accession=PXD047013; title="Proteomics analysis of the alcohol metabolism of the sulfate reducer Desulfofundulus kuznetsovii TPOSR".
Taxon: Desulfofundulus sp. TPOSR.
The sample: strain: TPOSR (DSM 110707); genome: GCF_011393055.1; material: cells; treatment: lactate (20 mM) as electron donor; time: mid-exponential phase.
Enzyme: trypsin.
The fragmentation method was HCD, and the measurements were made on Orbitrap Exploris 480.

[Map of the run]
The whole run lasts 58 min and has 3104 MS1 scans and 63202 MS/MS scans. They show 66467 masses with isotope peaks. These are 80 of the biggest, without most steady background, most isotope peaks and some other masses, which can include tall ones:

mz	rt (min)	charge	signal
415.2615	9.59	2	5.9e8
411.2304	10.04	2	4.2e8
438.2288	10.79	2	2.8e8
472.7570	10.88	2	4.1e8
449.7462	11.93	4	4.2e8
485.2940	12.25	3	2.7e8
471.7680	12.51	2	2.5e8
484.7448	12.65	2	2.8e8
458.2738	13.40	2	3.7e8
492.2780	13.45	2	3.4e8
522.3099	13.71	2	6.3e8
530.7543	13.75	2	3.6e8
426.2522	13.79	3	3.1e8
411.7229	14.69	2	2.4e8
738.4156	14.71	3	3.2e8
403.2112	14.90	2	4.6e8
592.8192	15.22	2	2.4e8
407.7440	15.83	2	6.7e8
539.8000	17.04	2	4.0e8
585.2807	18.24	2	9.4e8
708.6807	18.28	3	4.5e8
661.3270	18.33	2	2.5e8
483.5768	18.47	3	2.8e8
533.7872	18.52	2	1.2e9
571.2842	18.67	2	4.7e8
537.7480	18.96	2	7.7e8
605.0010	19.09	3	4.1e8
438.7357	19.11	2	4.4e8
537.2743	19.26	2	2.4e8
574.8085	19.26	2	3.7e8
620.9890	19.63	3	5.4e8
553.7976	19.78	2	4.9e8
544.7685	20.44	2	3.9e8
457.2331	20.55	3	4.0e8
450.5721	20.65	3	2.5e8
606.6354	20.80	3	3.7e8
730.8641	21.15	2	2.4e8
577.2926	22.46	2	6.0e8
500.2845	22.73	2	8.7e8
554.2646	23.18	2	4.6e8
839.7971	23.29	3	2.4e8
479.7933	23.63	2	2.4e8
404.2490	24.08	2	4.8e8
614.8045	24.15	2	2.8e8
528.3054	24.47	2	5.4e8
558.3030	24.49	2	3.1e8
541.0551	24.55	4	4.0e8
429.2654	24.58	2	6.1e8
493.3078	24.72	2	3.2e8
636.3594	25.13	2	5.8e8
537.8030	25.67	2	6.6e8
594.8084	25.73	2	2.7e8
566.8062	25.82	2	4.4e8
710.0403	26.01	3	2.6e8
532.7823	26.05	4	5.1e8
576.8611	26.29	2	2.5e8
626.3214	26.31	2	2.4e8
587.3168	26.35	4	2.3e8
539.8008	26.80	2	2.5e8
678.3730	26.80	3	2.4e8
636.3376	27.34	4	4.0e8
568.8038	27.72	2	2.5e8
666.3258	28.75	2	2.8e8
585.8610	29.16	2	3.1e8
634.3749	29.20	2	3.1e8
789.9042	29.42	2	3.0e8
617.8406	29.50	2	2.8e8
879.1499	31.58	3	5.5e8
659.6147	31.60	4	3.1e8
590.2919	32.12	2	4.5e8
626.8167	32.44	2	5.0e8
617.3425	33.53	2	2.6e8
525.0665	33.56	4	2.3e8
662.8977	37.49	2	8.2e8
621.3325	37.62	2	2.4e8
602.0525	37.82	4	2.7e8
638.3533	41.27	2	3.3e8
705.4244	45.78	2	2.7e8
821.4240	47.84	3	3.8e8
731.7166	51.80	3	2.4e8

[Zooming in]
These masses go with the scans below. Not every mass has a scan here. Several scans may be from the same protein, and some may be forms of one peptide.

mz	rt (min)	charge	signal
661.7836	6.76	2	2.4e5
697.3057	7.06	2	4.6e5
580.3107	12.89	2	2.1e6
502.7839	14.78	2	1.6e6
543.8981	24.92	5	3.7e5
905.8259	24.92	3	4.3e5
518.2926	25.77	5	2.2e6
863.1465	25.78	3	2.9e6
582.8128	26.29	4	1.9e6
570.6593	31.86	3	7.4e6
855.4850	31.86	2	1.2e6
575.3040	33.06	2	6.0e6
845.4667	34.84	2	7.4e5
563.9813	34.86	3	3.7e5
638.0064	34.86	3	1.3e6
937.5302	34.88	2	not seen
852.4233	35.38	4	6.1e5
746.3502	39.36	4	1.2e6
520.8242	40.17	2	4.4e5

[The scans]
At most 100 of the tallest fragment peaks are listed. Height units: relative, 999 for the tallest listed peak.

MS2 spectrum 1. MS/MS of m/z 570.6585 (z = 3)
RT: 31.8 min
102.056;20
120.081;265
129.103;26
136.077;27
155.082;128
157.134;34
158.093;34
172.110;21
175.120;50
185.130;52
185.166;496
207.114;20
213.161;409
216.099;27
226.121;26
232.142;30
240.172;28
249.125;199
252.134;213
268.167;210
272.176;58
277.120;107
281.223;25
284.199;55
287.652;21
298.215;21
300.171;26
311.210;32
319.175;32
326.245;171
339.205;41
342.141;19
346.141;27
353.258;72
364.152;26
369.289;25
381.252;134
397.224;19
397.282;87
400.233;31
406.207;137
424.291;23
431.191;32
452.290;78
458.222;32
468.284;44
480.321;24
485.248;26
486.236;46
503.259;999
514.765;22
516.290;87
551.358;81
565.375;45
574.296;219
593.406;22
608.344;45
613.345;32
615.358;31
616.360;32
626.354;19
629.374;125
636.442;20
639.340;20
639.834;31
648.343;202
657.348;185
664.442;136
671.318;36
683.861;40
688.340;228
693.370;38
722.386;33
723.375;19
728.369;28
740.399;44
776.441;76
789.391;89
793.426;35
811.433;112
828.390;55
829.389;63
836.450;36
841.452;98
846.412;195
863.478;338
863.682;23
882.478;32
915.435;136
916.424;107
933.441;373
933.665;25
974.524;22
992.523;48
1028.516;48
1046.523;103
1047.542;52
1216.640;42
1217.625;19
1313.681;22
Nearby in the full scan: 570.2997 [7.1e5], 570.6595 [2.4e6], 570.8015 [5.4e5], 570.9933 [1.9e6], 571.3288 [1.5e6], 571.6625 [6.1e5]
Top hit: LVIAPGLLSGTNAPSSGR (99%)
From: Aldehyde:ferredoxin oxidoreductase (SAMN02745219_01163, A0A1M6EA57, Desulfofundulus thermosubterraneus)
Fragment annotation:
503.259: y(5)
185.166: a(2)
213.161: b(2)
933.441: y(10)
688.340: y(7)
574.296: y(6)
252.134: y(5)++
268.167: internal PGL
648.343: y(14)-H2O++
846.412: y(9)
657.348: y(14)++
326.245: b(3)
406.207: y(4)
664.442: b(7)
915.435: y(10)-H2O
381.252: internal VIAP
155.082: internal PG
916.424: y(10)-NH3
1046.523: y(11)
789.391: y(8)
397.282: b(4)
551.358: b(6)
829.389: y(9)-NH3
828.390: y(9)-H2O
284.199: internal VIA
185.130: internal IA
175.120: y(1)
1028.516: y(11)-H2O
486.236: y(5)-NH3
468.284: internal PGLLS
740.399: y(16)-H2O++
1216.640: y(13)
339.205: internal IAPG
683.861: y(15)-H2O++
671.318: y(7)-NH3
158.093: y(1)-NH3
157.134: internal IA-CO
458.222: y(10)-H2O++
319.175: y(3)
232.142: y(2)
216.099: internal TN
485.248: y(5)-H2O
226.121: internal APG
369.289: a(4)
514.765: y(11)-H2O++
1313.681: y(14)
287.652: y(6)++

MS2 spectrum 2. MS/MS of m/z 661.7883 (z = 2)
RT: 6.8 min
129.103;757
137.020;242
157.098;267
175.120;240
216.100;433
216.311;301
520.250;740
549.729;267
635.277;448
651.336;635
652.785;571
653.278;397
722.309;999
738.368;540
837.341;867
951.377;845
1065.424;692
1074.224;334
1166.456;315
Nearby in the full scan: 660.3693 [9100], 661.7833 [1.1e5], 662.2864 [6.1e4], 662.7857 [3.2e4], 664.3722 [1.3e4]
Top hit: GVTNNDSDGNSSR (99%)
From: a variant or close relative of Aldehyde:ferredoxin oxidoreductase (SAMN02745219_01163, A0A1M6EA57, Desulfofundulus thermosubterraneus)
Fragment annotation:
722.309: y(7)
837.341: y(8)
951.377: y(9)
129.103: a(2)
520.250: y(5)
1065.424: y(10)
652.785: prec-H2O++
635.277: y(6)
216.100: internal TN
653.278: prec-NH3++
1166.456: y(11)
157.098: b(2)
175.120: y(1)

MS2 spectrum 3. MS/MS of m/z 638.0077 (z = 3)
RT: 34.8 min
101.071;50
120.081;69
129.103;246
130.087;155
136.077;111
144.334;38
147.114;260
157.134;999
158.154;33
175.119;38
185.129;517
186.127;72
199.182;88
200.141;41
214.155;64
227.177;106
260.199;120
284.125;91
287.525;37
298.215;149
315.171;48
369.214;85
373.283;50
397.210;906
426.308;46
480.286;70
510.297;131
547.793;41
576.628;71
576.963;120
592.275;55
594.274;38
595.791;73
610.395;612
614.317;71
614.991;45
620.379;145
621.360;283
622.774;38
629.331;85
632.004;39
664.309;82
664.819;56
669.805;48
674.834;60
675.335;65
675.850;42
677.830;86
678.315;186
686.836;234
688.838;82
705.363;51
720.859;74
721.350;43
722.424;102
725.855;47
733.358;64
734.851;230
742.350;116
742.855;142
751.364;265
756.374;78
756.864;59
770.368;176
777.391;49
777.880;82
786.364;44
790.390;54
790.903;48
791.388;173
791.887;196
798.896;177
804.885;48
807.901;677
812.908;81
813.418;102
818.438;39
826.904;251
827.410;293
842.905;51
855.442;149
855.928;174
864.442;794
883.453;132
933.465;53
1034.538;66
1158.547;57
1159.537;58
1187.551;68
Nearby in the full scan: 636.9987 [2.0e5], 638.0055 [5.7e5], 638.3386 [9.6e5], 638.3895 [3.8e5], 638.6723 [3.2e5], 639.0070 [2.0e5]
Top hit: AIILEGKPAGSDWYLLK with a potassium ion in place of a proton (+37.956 Da); the site is not settled (90%)
From: Aldehyde:ferredoxin oxidoreductase (SAMN02745219_01163, A0A1M6EA57, Desulfofundulus thermosubterraneus)
Fragment annotation:
157.134: a(2)
864.442: y(15)++
807.901: y(14)++
185.129: b(2)
827.410: b(15)++ isotope
751.364: y(13)++
147.114: y(1)
826.904: b(15)++
129.103: y(1)-H2O
686.836: y(12)++
678.315: y(12)-NH3++
798.896: y(14)-H2O++
770.368: b(14)++
855.928: y(15)-NH3++
130.087: y(1)-NH3
855.442: y(15)-H2O++
298.215: b(3)
742.855: y(13)-NH3++
883.453: b(16)++
510.297: b(11)-H2O++
576.963: y(15)+++ isotope
260.199: y(2)
742.350: y(13)-H2O++
136.077: immonium Y
227.177: internal II
722.424: y(5)
199.182: internal II-CO
677.830: y(12)-H2O++
688.838: b(13)++
595.791: b(12)++
576.628: y(15)+++
1187.551: y(10)
373.283: y(3)
632.004: prec-H2O+++
594.274: y(10)++

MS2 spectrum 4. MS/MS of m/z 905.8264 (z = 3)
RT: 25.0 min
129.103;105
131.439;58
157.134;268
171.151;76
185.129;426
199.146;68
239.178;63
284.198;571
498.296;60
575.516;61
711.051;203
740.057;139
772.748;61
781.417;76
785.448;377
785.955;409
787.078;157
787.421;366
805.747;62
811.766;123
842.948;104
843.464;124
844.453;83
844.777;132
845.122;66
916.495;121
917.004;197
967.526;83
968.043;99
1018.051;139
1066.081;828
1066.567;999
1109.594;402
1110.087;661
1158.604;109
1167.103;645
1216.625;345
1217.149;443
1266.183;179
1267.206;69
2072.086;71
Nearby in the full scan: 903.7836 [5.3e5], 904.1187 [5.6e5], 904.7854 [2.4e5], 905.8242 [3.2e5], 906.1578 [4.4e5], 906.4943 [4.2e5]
Top hit: AIVVDSPTTFDAPVKEPERFKAAAR (90%)
From: Aldehyde:ferredoxin oxidoreductase (SAMN02745219_01163, A0A1M6EA57, Desulfofundulus thermosubterraneus)
Fragment annotation:
1066.081: y(19)++
1110.087: y(20)++ isotope
1167.103: y(21)++
284.198: b(3)
185.129: b(2)
785.955: y(14)++ isotope
1109.594: y(20)++
785.448: y(14)++
1216.625: y(22)++
157.134: a(2)
917.004: y(16)++ isotope
1266.183: y(23)++
916.495: y(16)++
1158.604: y(21)-NH3++
842.948: y(15)++
844.453: y(23)+++
171.151: internal VV-CO
199.146: internal VV
498.296: b(5)

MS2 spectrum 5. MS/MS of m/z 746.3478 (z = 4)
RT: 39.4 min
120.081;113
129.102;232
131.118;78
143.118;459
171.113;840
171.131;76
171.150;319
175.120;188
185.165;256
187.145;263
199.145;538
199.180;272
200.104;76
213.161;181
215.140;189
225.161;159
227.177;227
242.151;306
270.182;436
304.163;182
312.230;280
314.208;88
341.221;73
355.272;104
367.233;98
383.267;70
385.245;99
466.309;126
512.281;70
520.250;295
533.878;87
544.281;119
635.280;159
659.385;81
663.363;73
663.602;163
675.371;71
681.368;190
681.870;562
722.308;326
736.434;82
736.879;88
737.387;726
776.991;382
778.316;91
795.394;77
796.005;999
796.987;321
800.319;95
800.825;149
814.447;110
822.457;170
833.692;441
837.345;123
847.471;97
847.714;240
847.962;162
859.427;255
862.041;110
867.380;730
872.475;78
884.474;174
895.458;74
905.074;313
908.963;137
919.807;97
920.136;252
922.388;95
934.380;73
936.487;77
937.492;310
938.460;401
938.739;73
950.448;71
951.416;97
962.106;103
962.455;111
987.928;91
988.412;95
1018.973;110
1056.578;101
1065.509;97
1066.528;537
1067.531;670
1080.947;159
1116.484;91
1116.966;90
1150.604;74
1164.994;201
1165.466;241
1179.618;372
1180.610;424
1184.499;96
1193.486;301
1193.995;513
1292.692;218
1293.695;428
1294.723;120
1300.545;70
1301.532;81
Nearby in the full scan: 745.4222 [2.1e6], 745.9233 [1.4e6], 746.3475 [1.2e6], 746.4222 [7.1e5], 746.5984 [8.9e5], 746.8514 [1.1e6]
Top hit: unknown

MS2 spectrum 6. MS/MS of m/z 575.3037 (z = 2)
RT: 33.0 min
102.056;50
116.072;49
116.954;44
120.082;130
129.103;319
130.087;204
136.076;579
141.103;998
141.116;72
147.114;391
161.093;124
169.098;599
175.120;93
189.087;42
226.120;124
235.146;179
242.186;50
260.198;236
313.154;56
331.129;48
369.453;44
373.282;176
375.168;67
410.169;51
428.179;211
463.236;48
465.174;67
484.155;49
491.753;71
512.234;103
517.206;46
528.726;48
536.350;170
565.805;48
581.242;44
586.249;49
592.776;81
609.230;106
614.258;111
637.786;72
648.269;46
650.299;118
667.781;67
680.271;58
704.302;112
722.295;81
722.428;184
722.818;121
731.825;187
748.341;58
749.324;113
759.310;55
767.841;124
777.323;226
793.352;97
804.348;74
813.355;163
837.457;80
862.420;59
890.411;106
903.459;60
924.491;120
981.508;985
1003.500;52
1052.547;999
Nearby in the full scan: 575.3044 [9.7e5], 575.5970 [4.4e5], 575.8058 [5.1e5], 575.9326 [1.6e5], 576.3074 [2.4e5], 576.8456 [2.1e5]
Compared with scan 3, the neutral mass is about 762.41 Da lighter. The peaks in common include scan 3's y(1), y(2), y(3) and y(5).
Top hit: PAGSDWYLLK (99%)
From: Aldehyde:ferredoxin oxidoreductase (SAMN02745219_01163, A0A1M6EA57, Desulfofundulus thermosubterraneus)
Fragment annotation:
1052.547: y(9)
141.103: a(2)
981.508: y(8)
169.098: b(2)
136.076: immonium Y
147.114: y(1)
129.103: y(1)-H2O
260.198: y(2)
777.323: b(7)
428.179: b(5)
130.087: y(1)-NH3
722.428: y(5)
373.282: y(3)
536.350: y(4)
226.120: b(3)
924.491: y(7)
614.258: b(6)
890.411: b(8)
837.457: y(6)
313.154: b(4)
759.310: b(7)-H2O
1003.500: b(9)
410.169: b(5)-H2O
242.186: y(2)-H2O
463.236: internal WYL
331.129: internal AGSD

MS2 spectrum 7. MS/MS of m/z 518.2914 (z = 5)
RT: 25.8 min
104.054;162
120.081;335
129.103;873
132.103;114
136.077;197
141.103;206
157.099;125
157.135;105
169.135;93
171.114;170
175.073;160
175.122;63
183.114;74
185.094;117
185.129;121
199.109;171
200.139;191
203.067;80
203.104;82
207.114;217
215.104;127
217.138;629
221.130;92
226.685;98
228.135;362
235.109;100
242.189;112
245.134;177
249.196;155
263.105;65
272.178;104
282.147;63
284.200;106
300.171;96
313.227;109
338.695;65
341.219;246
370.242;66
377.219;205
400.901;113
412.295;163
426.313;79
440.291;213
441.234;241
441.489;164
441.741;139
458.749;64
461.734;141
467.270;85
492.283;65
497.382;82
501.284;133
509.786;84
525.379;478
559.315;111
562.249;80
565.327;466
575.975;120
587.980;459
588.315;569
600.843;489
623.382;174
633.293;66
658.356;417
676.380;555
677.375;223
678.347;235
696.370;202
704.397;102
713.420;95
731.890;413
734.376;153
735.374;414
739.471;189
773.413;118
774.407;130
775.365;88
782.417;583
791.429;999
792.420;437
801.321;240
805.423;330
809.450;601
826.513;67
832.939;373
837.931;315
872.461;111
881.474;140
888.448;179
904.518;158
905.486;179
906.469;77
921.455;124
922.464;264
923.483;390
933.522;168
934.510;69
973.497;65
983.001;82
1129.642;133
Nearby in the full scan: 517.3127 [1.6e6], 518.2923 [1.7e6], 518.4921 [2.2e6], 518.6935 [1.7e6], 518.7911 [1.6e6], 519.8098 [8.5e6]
Top hit: IKAIVVDSPTTFDAPVKEPERFK (99%)
From: Aldehyde:ferredoxin oxidoreductase (SAMN02745219_01163, A0A1M6EA57, Desulfofundulus thermosubterraneus)
Fragment annotation:
129.103: y(1)-H2O
782.417: y(13)++
588.315: y(15)+++ isotope
676.380: y(5)
600.843: y(10)++
525.379: b(5)
565.327: y(9)++
587.980: y(15)+++
658.356: y(11)++
731.890: y(12)++
832.939: y(14)++
120.081: immonium F
805.423: y(6)
377.219: y(9)+++
739.471: b(7)
933.522: y(7)
412.295: internal KAIV
881.474: y(15)++
1129.642: y(9)
773.413: y(13)-H2O++
400.901: y(10)+++
242.189: b(2)
872.461: y(15)-H2O++
313.227: b(3)
284.200: internal AIV
467.270: y(7)++
497.382: a(5)
426.313: b(4)
826.513: b(8)
633.293: internal PTTFDA
370.242: b(7)++
973.497: y(17)-H2O++
338.695: y(5)++
458.749: y(7)-NH3++

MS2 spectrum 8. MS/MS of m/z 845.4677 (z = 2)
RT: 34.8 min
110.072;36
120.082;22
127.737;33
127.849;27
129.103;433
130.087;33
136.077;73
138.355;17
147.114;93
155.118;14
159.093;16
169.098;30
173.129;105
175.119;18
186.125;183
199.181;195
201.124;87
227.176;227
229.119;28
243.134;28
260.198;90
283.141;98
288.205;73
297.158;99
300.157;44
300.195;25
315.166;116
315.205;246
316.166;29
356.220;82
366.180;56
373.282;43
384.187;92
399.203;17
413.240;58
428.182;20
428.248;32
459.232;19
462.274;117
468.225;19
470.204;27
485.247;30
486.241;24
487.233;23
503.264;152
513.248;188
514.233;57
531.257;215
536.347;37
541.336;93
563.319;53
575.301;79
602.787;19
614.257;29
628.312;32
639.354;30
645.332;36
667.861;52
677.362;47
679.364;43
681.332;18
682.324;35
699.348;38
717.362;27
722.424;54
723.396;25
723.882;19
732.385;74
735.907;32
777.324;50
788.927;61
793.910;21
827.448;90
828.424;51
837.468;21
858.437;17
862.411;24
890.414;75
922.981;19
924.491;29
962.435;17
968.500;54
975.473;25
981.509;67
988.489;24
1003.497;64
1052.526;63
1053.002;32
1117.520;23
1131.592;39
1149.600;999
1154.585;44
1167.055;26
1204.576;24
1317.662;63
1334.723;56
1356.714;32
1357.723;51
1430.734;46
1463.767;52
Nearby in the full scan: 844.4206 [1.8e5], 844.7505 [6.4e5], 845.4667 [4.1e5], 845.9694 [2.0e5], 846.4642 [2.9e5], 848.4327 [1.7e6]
Relative to scan 6, the neutral mass is about 540.33 Da heavier. The peaks in common include scan 6's y(1), y(2), y(3), y(4), y(5), y(7) and y(8). Moved by the same mass: scan 6's b(5) to 968.500 (b(10) here), b(6) to 1154.585 (b(11) here), b(7) to 1317.662 (b(12) here), b(8) to 1430.734 (b(13) here).
Top hit: ILEGKPAGSDWYLLK (99%)
From: Aldehyde:ferredoxin oxidoreductase (SAMN02745219_01163, A0A1M6EA57, Desulfofundulus thermosubterraneus)
Fragment annotation:
1149.600: y(10)
129.103: y(1)-H2O
227.176: b(2)
199.181: a(2)
186.125: internal GK
315.166: internal EGK
297.158: internal EGK-H2O
541.336: b(5)
147.114: y(1)
260.198: y(2)
356.220: b(3)
575.301: y(10)++
732.385: y(13)++
136.077: immonium Y
981.509: y(8)
1317.662: b(12)
788.927: y(14)++
413.240: b(4)
1334.723: y(12)
968.500: b(10)
722.424: y(5)
667.861: y(12)++
1463.767: y(13)
1430.734: b(13)
1154.585: b(11)
300.157: internal LEG
373.282: y(3)
1131.592: y(10)-H2O
536.347: y(4)
130.087: y(1)-NH3
639.354: y(11)++
169.098: internal PA
924.491: y(7)
614.257: internal PAGSDW
243.134: internal LE
428.182: internal PAGSD
159.093: immonium W

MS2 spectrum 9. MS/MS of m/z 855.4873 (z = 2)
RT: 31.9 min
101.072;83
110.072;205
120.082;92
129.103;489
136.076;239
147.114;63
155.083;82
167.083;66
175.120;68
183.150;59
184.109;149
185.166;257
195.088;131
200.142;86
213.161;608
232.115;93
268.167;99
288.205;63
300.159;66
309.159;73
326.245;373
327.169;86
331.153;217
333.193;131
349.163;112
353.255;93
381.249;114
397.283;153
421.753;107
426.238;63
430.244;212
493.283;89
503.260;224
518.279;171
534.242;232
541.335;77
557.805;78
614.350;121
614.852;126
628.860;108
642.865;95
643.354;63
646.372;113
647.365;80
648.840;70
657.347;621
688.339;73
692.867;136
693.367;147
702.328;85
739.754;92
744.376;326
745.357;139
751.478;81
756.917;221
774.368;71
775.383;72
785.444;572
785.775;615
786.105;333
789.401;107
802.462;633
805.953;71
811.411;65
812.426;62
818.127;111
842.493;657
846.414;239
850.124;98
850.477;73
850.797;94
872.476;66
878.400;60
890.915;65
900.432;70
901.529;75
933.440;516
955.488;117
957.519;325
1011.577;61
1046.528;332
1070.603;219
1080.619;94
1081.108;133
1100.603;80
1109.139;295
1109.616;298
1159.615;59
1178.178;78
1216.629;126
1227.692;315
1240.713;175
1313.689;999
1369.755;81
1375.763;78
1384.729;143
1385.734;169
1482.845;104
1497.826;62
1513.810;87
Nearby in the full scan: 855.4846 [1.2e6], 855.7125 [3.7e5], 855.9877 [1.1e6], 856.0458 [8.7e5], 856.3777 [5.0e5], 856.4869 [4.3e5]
The same neutral mass as scan 1, at another charge and at about the same time. Recurring here: scan 1's y(5), y(7), y(9), y(10), y(11), y(13), y(14) and y(14)++.
Top hit: LVIAPGLLSGTNAPSSGR (99%)
From: Aldehyde:ferredoxin oxidoreductase (SAMN02745219_01163, A0A1M6EA57, Desulfofundulus thermosubterraneus)
Fragment annotation:
1313.689: y(14)
657.347: y(14)++
213.161: b(2)
933.440: y(10)
326.245: b(3)
1046.528: y(11)
185.166: a(2)
846.414: y(9)
503.260: y(5)
1385.734: y(15) isotope
397.283: b(4)
693.367: y(15)++ isotope
1384.729: y(15)
692.867: y(15)++
1216.629: y(13)
381.249: internal VIAP
268.167: internal PGL
688.339: y(7)
648.840: y(14)-NH3++
175.120: y(1)
1497.826: y(16)
1159.615: y(12)

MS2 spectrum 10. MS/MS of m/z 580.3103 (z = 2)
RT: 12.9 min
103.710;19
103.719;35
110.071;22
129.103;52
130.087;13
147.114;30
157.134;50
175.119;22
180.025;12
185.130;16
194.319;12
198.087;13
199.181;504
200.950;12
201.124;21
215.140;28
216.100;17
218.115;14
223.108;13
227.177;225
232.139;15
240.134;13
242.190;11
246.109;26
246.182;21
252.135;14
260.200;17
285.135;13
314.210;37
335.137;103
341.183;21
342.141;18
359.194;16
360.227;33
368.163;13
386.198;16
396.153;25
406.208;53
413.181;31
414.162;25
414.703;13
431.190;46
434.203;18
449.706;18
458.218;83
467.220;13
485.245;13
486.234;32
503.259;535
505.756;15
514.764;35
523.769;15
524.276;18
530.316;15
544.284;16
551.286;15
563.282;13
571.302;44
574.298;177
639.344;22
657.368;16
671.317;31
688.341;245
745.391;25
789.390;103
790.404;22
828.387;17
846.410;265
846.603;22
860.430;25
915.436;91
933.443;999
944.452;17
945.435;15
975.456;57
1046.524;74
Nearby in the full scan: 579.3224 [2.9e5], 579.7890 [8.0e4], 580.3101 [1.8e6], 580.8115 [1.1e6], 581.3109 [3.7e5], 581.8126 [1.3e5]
Compared with scan 1, the neutral mass is about 550.35 Da lighter. The peaks in common include scan 1's y(4), y(5), y(6), y(7), y(8), y(9), y(10) and y(11).
Top hit: LLSGTNAPSSGR (99%)
From: Aldehyde:ferredoxin oxidoreductase (SAMN02745219_01163, A0A1M6EA57, Desulfofundulus thermosubterraneus)
Fragment annotation:
933.443: y(10)
503.259: y(5)
199.181: a(2)
846.410: y(9)
688.341: y(7)
227.177: b(2)
574.298: y(6)
789.390: y(8)
915.436: y(10)-H2O
458.218: y(10)-H2O++
1046.524: y(11)
406.208: y(4)
571.302: prec-H2O++
314.210: b(3)
514.764: y(11)-H2O++
486.234: y(5)-NH3
671.317: y(7)-NH3
246.109: internal SGT
175.119: y(1)
639.344: b(7)-H2O
201.124: internal LS
216.100: internal TN
657.368: b(7)
386.198: y(8)-H2O++
359.194: internal LSGT
523.769: y(11)++
232.139: y(2)
485.245: y(5)-H2O
414.703: y(9)-H2O++
467.220: y(10)++
198.087: internal TN-H2O

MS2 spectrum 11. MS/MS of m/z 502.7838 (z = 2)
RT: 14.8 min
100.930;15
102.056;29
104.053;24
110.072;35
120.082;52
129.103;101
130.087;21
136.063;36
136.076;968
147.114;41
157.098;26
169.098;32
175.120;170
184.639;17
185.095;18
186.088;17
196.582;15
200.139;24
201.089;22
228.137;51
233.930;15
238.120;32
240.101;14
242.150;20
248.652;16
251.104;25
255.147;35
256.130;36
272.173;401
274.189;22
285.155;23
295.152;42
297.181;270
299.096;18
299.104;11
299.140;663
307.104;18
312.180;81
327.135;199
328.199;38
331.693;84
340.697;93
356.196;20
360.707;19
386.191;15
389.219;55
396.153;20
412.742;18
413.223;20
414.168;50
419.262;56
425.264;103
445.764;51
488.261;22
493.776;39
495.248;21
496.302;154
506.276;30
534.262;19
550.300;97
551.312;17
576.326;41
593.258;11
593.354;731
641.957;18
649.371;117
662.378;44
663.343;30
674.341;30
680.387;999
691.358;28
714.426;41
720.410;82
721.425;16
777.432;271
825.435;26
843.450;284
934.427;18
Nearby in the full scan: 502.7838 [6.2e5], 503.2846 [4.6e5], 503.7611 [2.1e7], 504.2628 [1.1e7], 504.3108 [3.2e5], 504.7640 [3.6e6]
Top hit: GGLGAVMGSKK (90%)
From: Aldehyde:ferredoxin oxidoreductase (SAMN02745219_01163, A0A1M6EA57, Desulfofundulus thermosubterraneus)
Fragment annotation:
777.432: y(8)
649.371: y(6)
129.103: y(1)-H2O
550.300: y(5)
720.410: y(7)
419.262: y(4)
389.219: y(8)++
228.137: b(3)
445.764: y(9)++
147.114: y(1)
493.776: prec-H2O++
328.199: a(5)
104.053: immonium M
200.139: a(3)
285.155: b(4)
130.087: y(1)-NH3
356.196: b(5)
360.707: y(7)++
Probable second peptide in the scan: YYSPAIHR (2+, m/z 503.76): y(1) 175.120, y(2) 312.180, b(2) 327.135, b(3) 414.168, y(3) 425.264, y(4) 496.302, y(5) 593.354, y(6) 680.387, y(7) 843.450

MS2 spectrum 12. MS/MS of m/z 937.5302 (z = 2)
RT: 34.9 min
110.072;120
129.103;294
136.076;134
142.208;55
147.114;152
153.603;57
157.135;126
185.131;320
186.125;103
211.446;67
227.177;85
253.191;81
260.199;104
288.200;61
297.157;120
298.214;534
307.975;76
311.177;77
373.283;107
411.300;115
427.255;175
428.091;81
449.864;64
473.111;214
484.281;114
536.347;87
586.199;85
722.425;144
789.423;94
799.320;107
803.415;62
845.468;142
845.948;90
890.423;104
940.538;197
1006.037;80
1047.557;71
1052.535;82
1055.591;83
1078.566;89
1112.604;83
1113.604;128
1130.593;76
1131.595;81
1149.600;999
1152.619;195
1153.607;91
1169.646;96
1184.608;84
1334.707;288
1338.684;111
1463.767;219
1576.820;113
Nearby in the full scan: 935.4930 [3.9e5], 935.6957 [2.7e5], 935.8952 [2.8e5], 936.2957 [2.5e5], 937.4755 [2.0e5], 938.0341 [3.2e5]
Compared with scan 3, this peptide measures about 37.96 Da lighter. Shared peaks include that scan's b(2), b(3), y(1), y(2), y(3) and y(5). Moved by the same mass, divided by the ion's charge: scan 3's y(10) to 1149.600, y(15)++ to 845.468.
Top hit: AIILEGKPAGSDWYLLK (99%)
From: Aldehyde:ferredoxin oxidoreductase (SAMN02745219_01163, A0A1M6EA57, Desulfofundulus thermosubterraneus)
Fragment annotation:
1149.600: y(10)
298.214: b(3)
185.131: b(2)
129.103: y(1)-H2O
1334.707: y(12)
1463.767: y(13)
1152.619: b(12)
147.114: y(1)
722.425: y(5)
845.468: y(15)++
136.076: immonium Y
157.135: a(2)
411.300: b(4)
1576.820: y(14)
373.283: y(3)
260.199: y(2)
186.125: internal GK
536.347: y(4)
227.177: internal II
1052.535: y(9)
1131.595: y(10)-H2O

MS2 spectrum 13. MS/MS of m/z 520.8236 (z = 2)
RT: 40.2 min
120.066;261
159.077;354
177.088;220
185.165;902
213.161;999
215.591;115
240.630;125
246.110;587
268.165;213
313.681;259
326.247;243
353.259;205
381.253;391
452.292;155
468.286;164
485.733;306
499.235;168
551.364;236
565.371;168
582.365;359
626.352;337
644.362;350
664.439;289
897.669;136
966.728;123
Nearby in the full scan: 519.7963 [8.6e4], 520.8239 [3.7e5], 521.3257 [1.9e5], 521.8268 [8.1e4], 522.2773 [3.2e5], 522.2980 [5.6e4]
Relative to scan 1, this peptide measures about 669.32 Da lighter. Shared peaks include scan 1's b(2), b(3), b(6) and b(7). Shifted by that mass: that scan's y(8) to 120.066 (y(1) here), y(9) to 177.088 (y(2) here), y(14) to 644.362 (y(7) here).
Top hit: LVIAPGLLSGT (99%)
From: Aldehyde:ferredoxin oxidoreductase (SAMN02745219_01163, A0A1M6EA57, Desulfofundulus thermosubterraneus)
Fragment annotation:
213.161: b(2)
185.165: a(2)
246.110: y(3)-H2O
381.253: internal VIAP
159.077: y(2)-H2O
644.362: y(7)
626.352: y(7)-H2O
664.439: b(7)
120.066: y(1)
326.247: b(3)
551.364: b(6)
177.088: y(2)
268.165: internal PGL
468.286: internal PGLLS

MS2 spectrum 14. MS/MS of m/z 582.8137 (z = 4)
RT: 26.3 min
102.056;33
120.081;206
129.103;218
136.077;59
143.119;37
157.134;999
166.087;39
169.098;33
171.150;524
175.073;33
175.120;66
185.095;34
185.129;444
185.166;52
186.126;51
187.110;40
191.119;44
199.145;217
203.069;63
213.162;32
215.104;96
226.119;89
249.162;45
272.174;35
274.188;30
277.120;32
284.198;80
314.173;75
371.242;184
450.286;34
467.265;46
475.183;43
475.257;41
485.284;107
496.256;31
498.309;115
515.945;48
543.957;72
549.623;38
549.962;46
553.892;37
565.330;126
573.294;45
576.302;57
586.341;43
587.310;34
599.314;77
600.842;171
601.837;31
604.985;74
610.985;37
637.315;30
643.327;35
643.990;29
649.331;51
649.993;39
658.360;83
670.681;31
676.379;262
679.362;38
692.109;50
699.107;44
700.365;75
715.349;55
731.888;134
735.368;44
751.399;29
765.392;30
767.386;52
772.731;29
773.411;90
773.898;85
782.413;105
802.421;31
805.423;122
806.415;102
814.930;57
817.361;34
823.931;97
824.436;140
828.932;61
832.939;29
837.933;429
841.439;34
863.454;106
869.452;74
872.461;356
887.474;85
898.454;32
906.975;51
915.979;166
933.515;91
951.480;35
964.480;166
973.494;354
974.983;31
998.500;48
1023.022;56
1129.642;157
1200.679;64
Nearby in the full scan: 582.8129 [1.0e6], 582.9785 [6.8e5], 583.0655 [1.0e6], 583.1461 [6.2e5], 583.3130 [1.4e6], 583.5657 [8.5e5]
Top hit: AIVVDSPTT(-h2o)FDAPVKEPERFK (50%); alternatively AIVVDSPT(-h2o)TFDAPVKEPERFK (40%)
The site of the modification is ambiguous.
From: Aldehyde:ferredoxin oxidoreductase (SAMN02745219_01163, A0A1M6EA57, Desulfofundulus thermosubterraneus)
Fragment annotation, taking the likeliest candidate:
157.134: a(2)
171.150: internal VV-CO
185.129: b(2)
872.461: y(15)++
973.494: y(17)++
676.379: y(5)
129.103: y(1)-H2O
199.145: internal VV
120.081: immonium F
600.842: y(10)++
964.480: y(17)-H2O++
915.979: y(16)++
1129.642: y(9)
824.436: y(14)++ isotope
731.888: y(12)++
565.330: y(9)++
805.423: y(6)
863.454: y(15)-H2O++
823.931: y(14)++
215.104: internal VD
933.515: y(7)
773.411: y(13)++
658.360: y(11)++
284.198: b(3)
314.173: internal VVD
1200.679: y(10)
203.069: internal DS
814.930: y(14)-H2O++
1023.022: y(18)++
185.166: internal IV-CO
906.975: y(16)-H2O++
649.331: y(17)+++
515.945: y(13)+++
549.962: y(14)+++ isotope
467.265: y(7)++
187.110: internal VD-CO
549.623: y(14)+++
610.985: y(16)+++
185.095: internal SP
450.286: y(3)
175.073: internal DS-CO
102.056: immonium E
169.098: internal AP
213.162: internal IV

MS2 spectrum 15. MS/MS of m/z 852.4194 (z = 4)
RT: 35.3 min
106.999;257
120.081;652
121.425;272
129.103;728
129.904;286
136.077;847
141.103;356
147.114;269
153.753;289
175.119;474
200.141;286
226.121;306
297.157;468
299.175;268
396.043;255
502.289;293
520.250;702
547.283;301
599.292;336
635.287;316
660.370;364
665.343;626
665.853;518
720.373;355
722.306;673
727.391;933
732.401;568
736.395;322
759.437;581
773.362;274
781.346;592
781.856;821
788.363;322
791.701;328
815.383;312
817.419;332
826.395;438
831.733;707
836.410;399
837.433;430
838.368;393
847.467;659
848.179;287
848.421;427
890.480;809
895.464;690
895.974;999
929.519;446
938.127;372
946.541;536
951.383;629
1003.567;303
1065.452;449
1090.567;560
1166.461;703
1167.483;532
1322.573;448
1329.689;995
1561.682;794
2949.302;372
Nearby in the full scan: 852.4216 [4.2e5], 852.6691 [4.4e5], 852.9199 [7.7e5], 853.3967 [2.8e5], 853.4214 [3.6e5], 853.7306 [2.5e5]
Compared with scan 2, this peptide measures about 2084.09 Da heavier. Recurring here: scan 2's y(1), y(5), y(7), y(9) and y(11).
Top hit: YGNKVAVITIGPAGEMLMPAAGVTNNDSDGNSSR (90%)
From: a variant or close relative of Aldehyde:ferredoxin oxidoreductase (SAMN02745219_01163, A0A1M6EA57, Desulfofundulus thermosubterraneus)
Fragment annotation:
727.391: b(15)-NH3++
136.077: immonium Y
1561.682: y(16)
1166.461: y(11)
520.250: y(5)
722.306: y(7)
951.383: y(9)
781.346: y(16)++
732.401: b(7)
946.541: b(9)
175.119: y(1)
297.157: internal PAAG
1322.573: y(13)
929.519: b(9)-NH3
838.368: y(17)-NH3++
226.121: internal GPA
299.175: internal AAGV

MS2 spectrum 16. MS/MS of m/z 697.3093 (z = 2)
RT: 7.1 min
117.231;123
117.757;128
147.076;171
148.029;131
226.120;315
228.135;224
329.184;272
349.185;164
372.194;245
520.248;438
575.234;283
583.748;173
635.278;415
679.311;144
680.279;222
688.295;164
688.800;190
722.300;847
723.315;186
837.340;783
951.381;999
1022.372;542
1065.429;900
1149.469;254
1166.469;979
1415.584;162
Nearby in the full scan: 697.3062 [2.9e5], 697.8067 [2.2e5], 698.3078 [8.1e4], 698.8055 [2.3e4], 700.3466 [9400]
Relative to scan 2, the neutral mass is about 71.04 Da heavier. The peaks in common include that scan's y(5), y(6), y(7), y(8), y(9), y(10) and y(11). Moved by the same mass: that scan's b(2) to 228.135 (b(3) here).
Top hit: AGVTNNDSDGNSSR (90%)
From: a variant or close relative of Aldehyde:ferredoxin oxidoreductase (SAMN02745219_01163, A0A1M6EA57, Desulfofundulus thermosubterraneus)
Fragment annotation:
951.381: y(9)
1166.469: y(11)
1065.429: y(10)
722.300: y(7)
837.340: y(8)
520.248: y(5)
635.278: y(6)
575.234: y(11)-NH3++
329.184: b(4)
228.135: b(3)
688.800: prec-NH3++
583.748: y(11)++
349.185: y(3)
688.295: prec-H2O++

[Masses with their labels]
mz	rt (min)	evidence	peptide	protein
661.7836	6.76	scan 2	GVTNNDSDGNSSR	a variant or close relative of Aldehyde:ferredoxin oxidoreductase (A0A1M6EA57)
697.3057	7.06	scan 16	AGVTNNDSDGNSSR	a variant or close relative of Aldehyde:ferredoxin oxidoreductase (A0A1M6EA57)
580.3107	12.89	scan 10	LLSGTNAPSSGR	Aldehyde:ferredoxin oxidoreductase (A0A1M6EA57)
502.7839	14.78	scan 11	GGLGAVMGSKK	Aldehyde:ferredoxin oxidoreductase (A0A1M6EA57)
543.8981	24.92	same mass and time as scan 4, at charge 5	AIVVDSPTTFDAPVKEPERFKAAAR	Aldehyde:ferredoxin oxidoreductase (A0A1M6EA57)
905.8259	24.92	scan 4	AIVVDSPTTFDAPVKEPERFKAAAR	Aldehyde:ferredoxin oxidoreductase (A0A1M6EA57)
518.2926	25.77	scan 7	IKAIVVDSPTTFDAPVKEPERFK	Aldehyde:ferredoxin oxidoreductase (A0A1M6EA57)
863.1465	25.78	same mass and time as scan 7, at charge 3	IKAIVVDSPTTFDAPVKEPERFK	Aldehyde:ferredoxin oxidoreductase (A0A1M6EA57)
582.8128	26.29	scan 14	AIVVDSPTT(-h2o)FDAPVKEPERFK (site uncertain)	Aldehyde:ferredoxin oxidoreductase (A0A1M6EA57)
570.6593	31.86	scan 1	LVIAPGLLSGTNAPSSGR	Aldehyde:ferredoxin oxidoreductase (A0A1M6EA57)
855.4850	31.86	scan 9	LVIAPGLLSGTNAPSSGR	Aldehyde:ferredoxin oxidoreductase (A0A1M6EA57)
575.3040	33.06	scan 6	PAGSDWYLLK	Aldehyde:ferredoxin oxidoreductase (A0A1M6EA57)
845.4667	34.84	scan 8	ILEGKPAGSDWYLLK	Aldehyde:ferredoxin oxidoreductase (A0A1M6EA57)
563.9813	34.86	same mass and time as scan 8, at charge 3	ILEGKPAGSDWYLLK	Aldehyde:ferredoxin oxidoreductase (A0A1M6EA57)
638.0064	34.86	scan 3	AIILEGKPAGSDWYLLK, carrying a potassium ion in place of a proton (+37.956 Da) at an undetermined site	Aldehyde:ferredoxin oxidoreductase (A0A1M6EA57)
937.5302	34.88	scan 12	AIILEGKPAGSDWYLLK	Aldehyde:ferredoxin oxidoreductase (A0A1M6EA57)
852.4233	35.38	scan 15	YGNKVAVITIGPAGEMLMPAAGVTNNDSDGNSSR	a variant or close relative of Aldehyde:ferredoxin oxidoreductase (A0A1M6EA57)
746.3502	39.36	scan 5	no label	-
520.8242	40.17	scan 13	LVIAPGLLSGT	Aldehyde:ferredoxin oxidoreductase (A0A1M6EA57)

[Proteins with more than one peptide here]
- Scans 1, 2, 3, 4, 6, 7, 8, 9, 10, 11, 12, 13, 14, 15 and 16: 13 peptides of Aldehyde:ferredoxin oxidoreductase (SAMN02745219_01163, A0A1M6EA57, Desulfofundulus thermosubterraneus) or of its close relatives.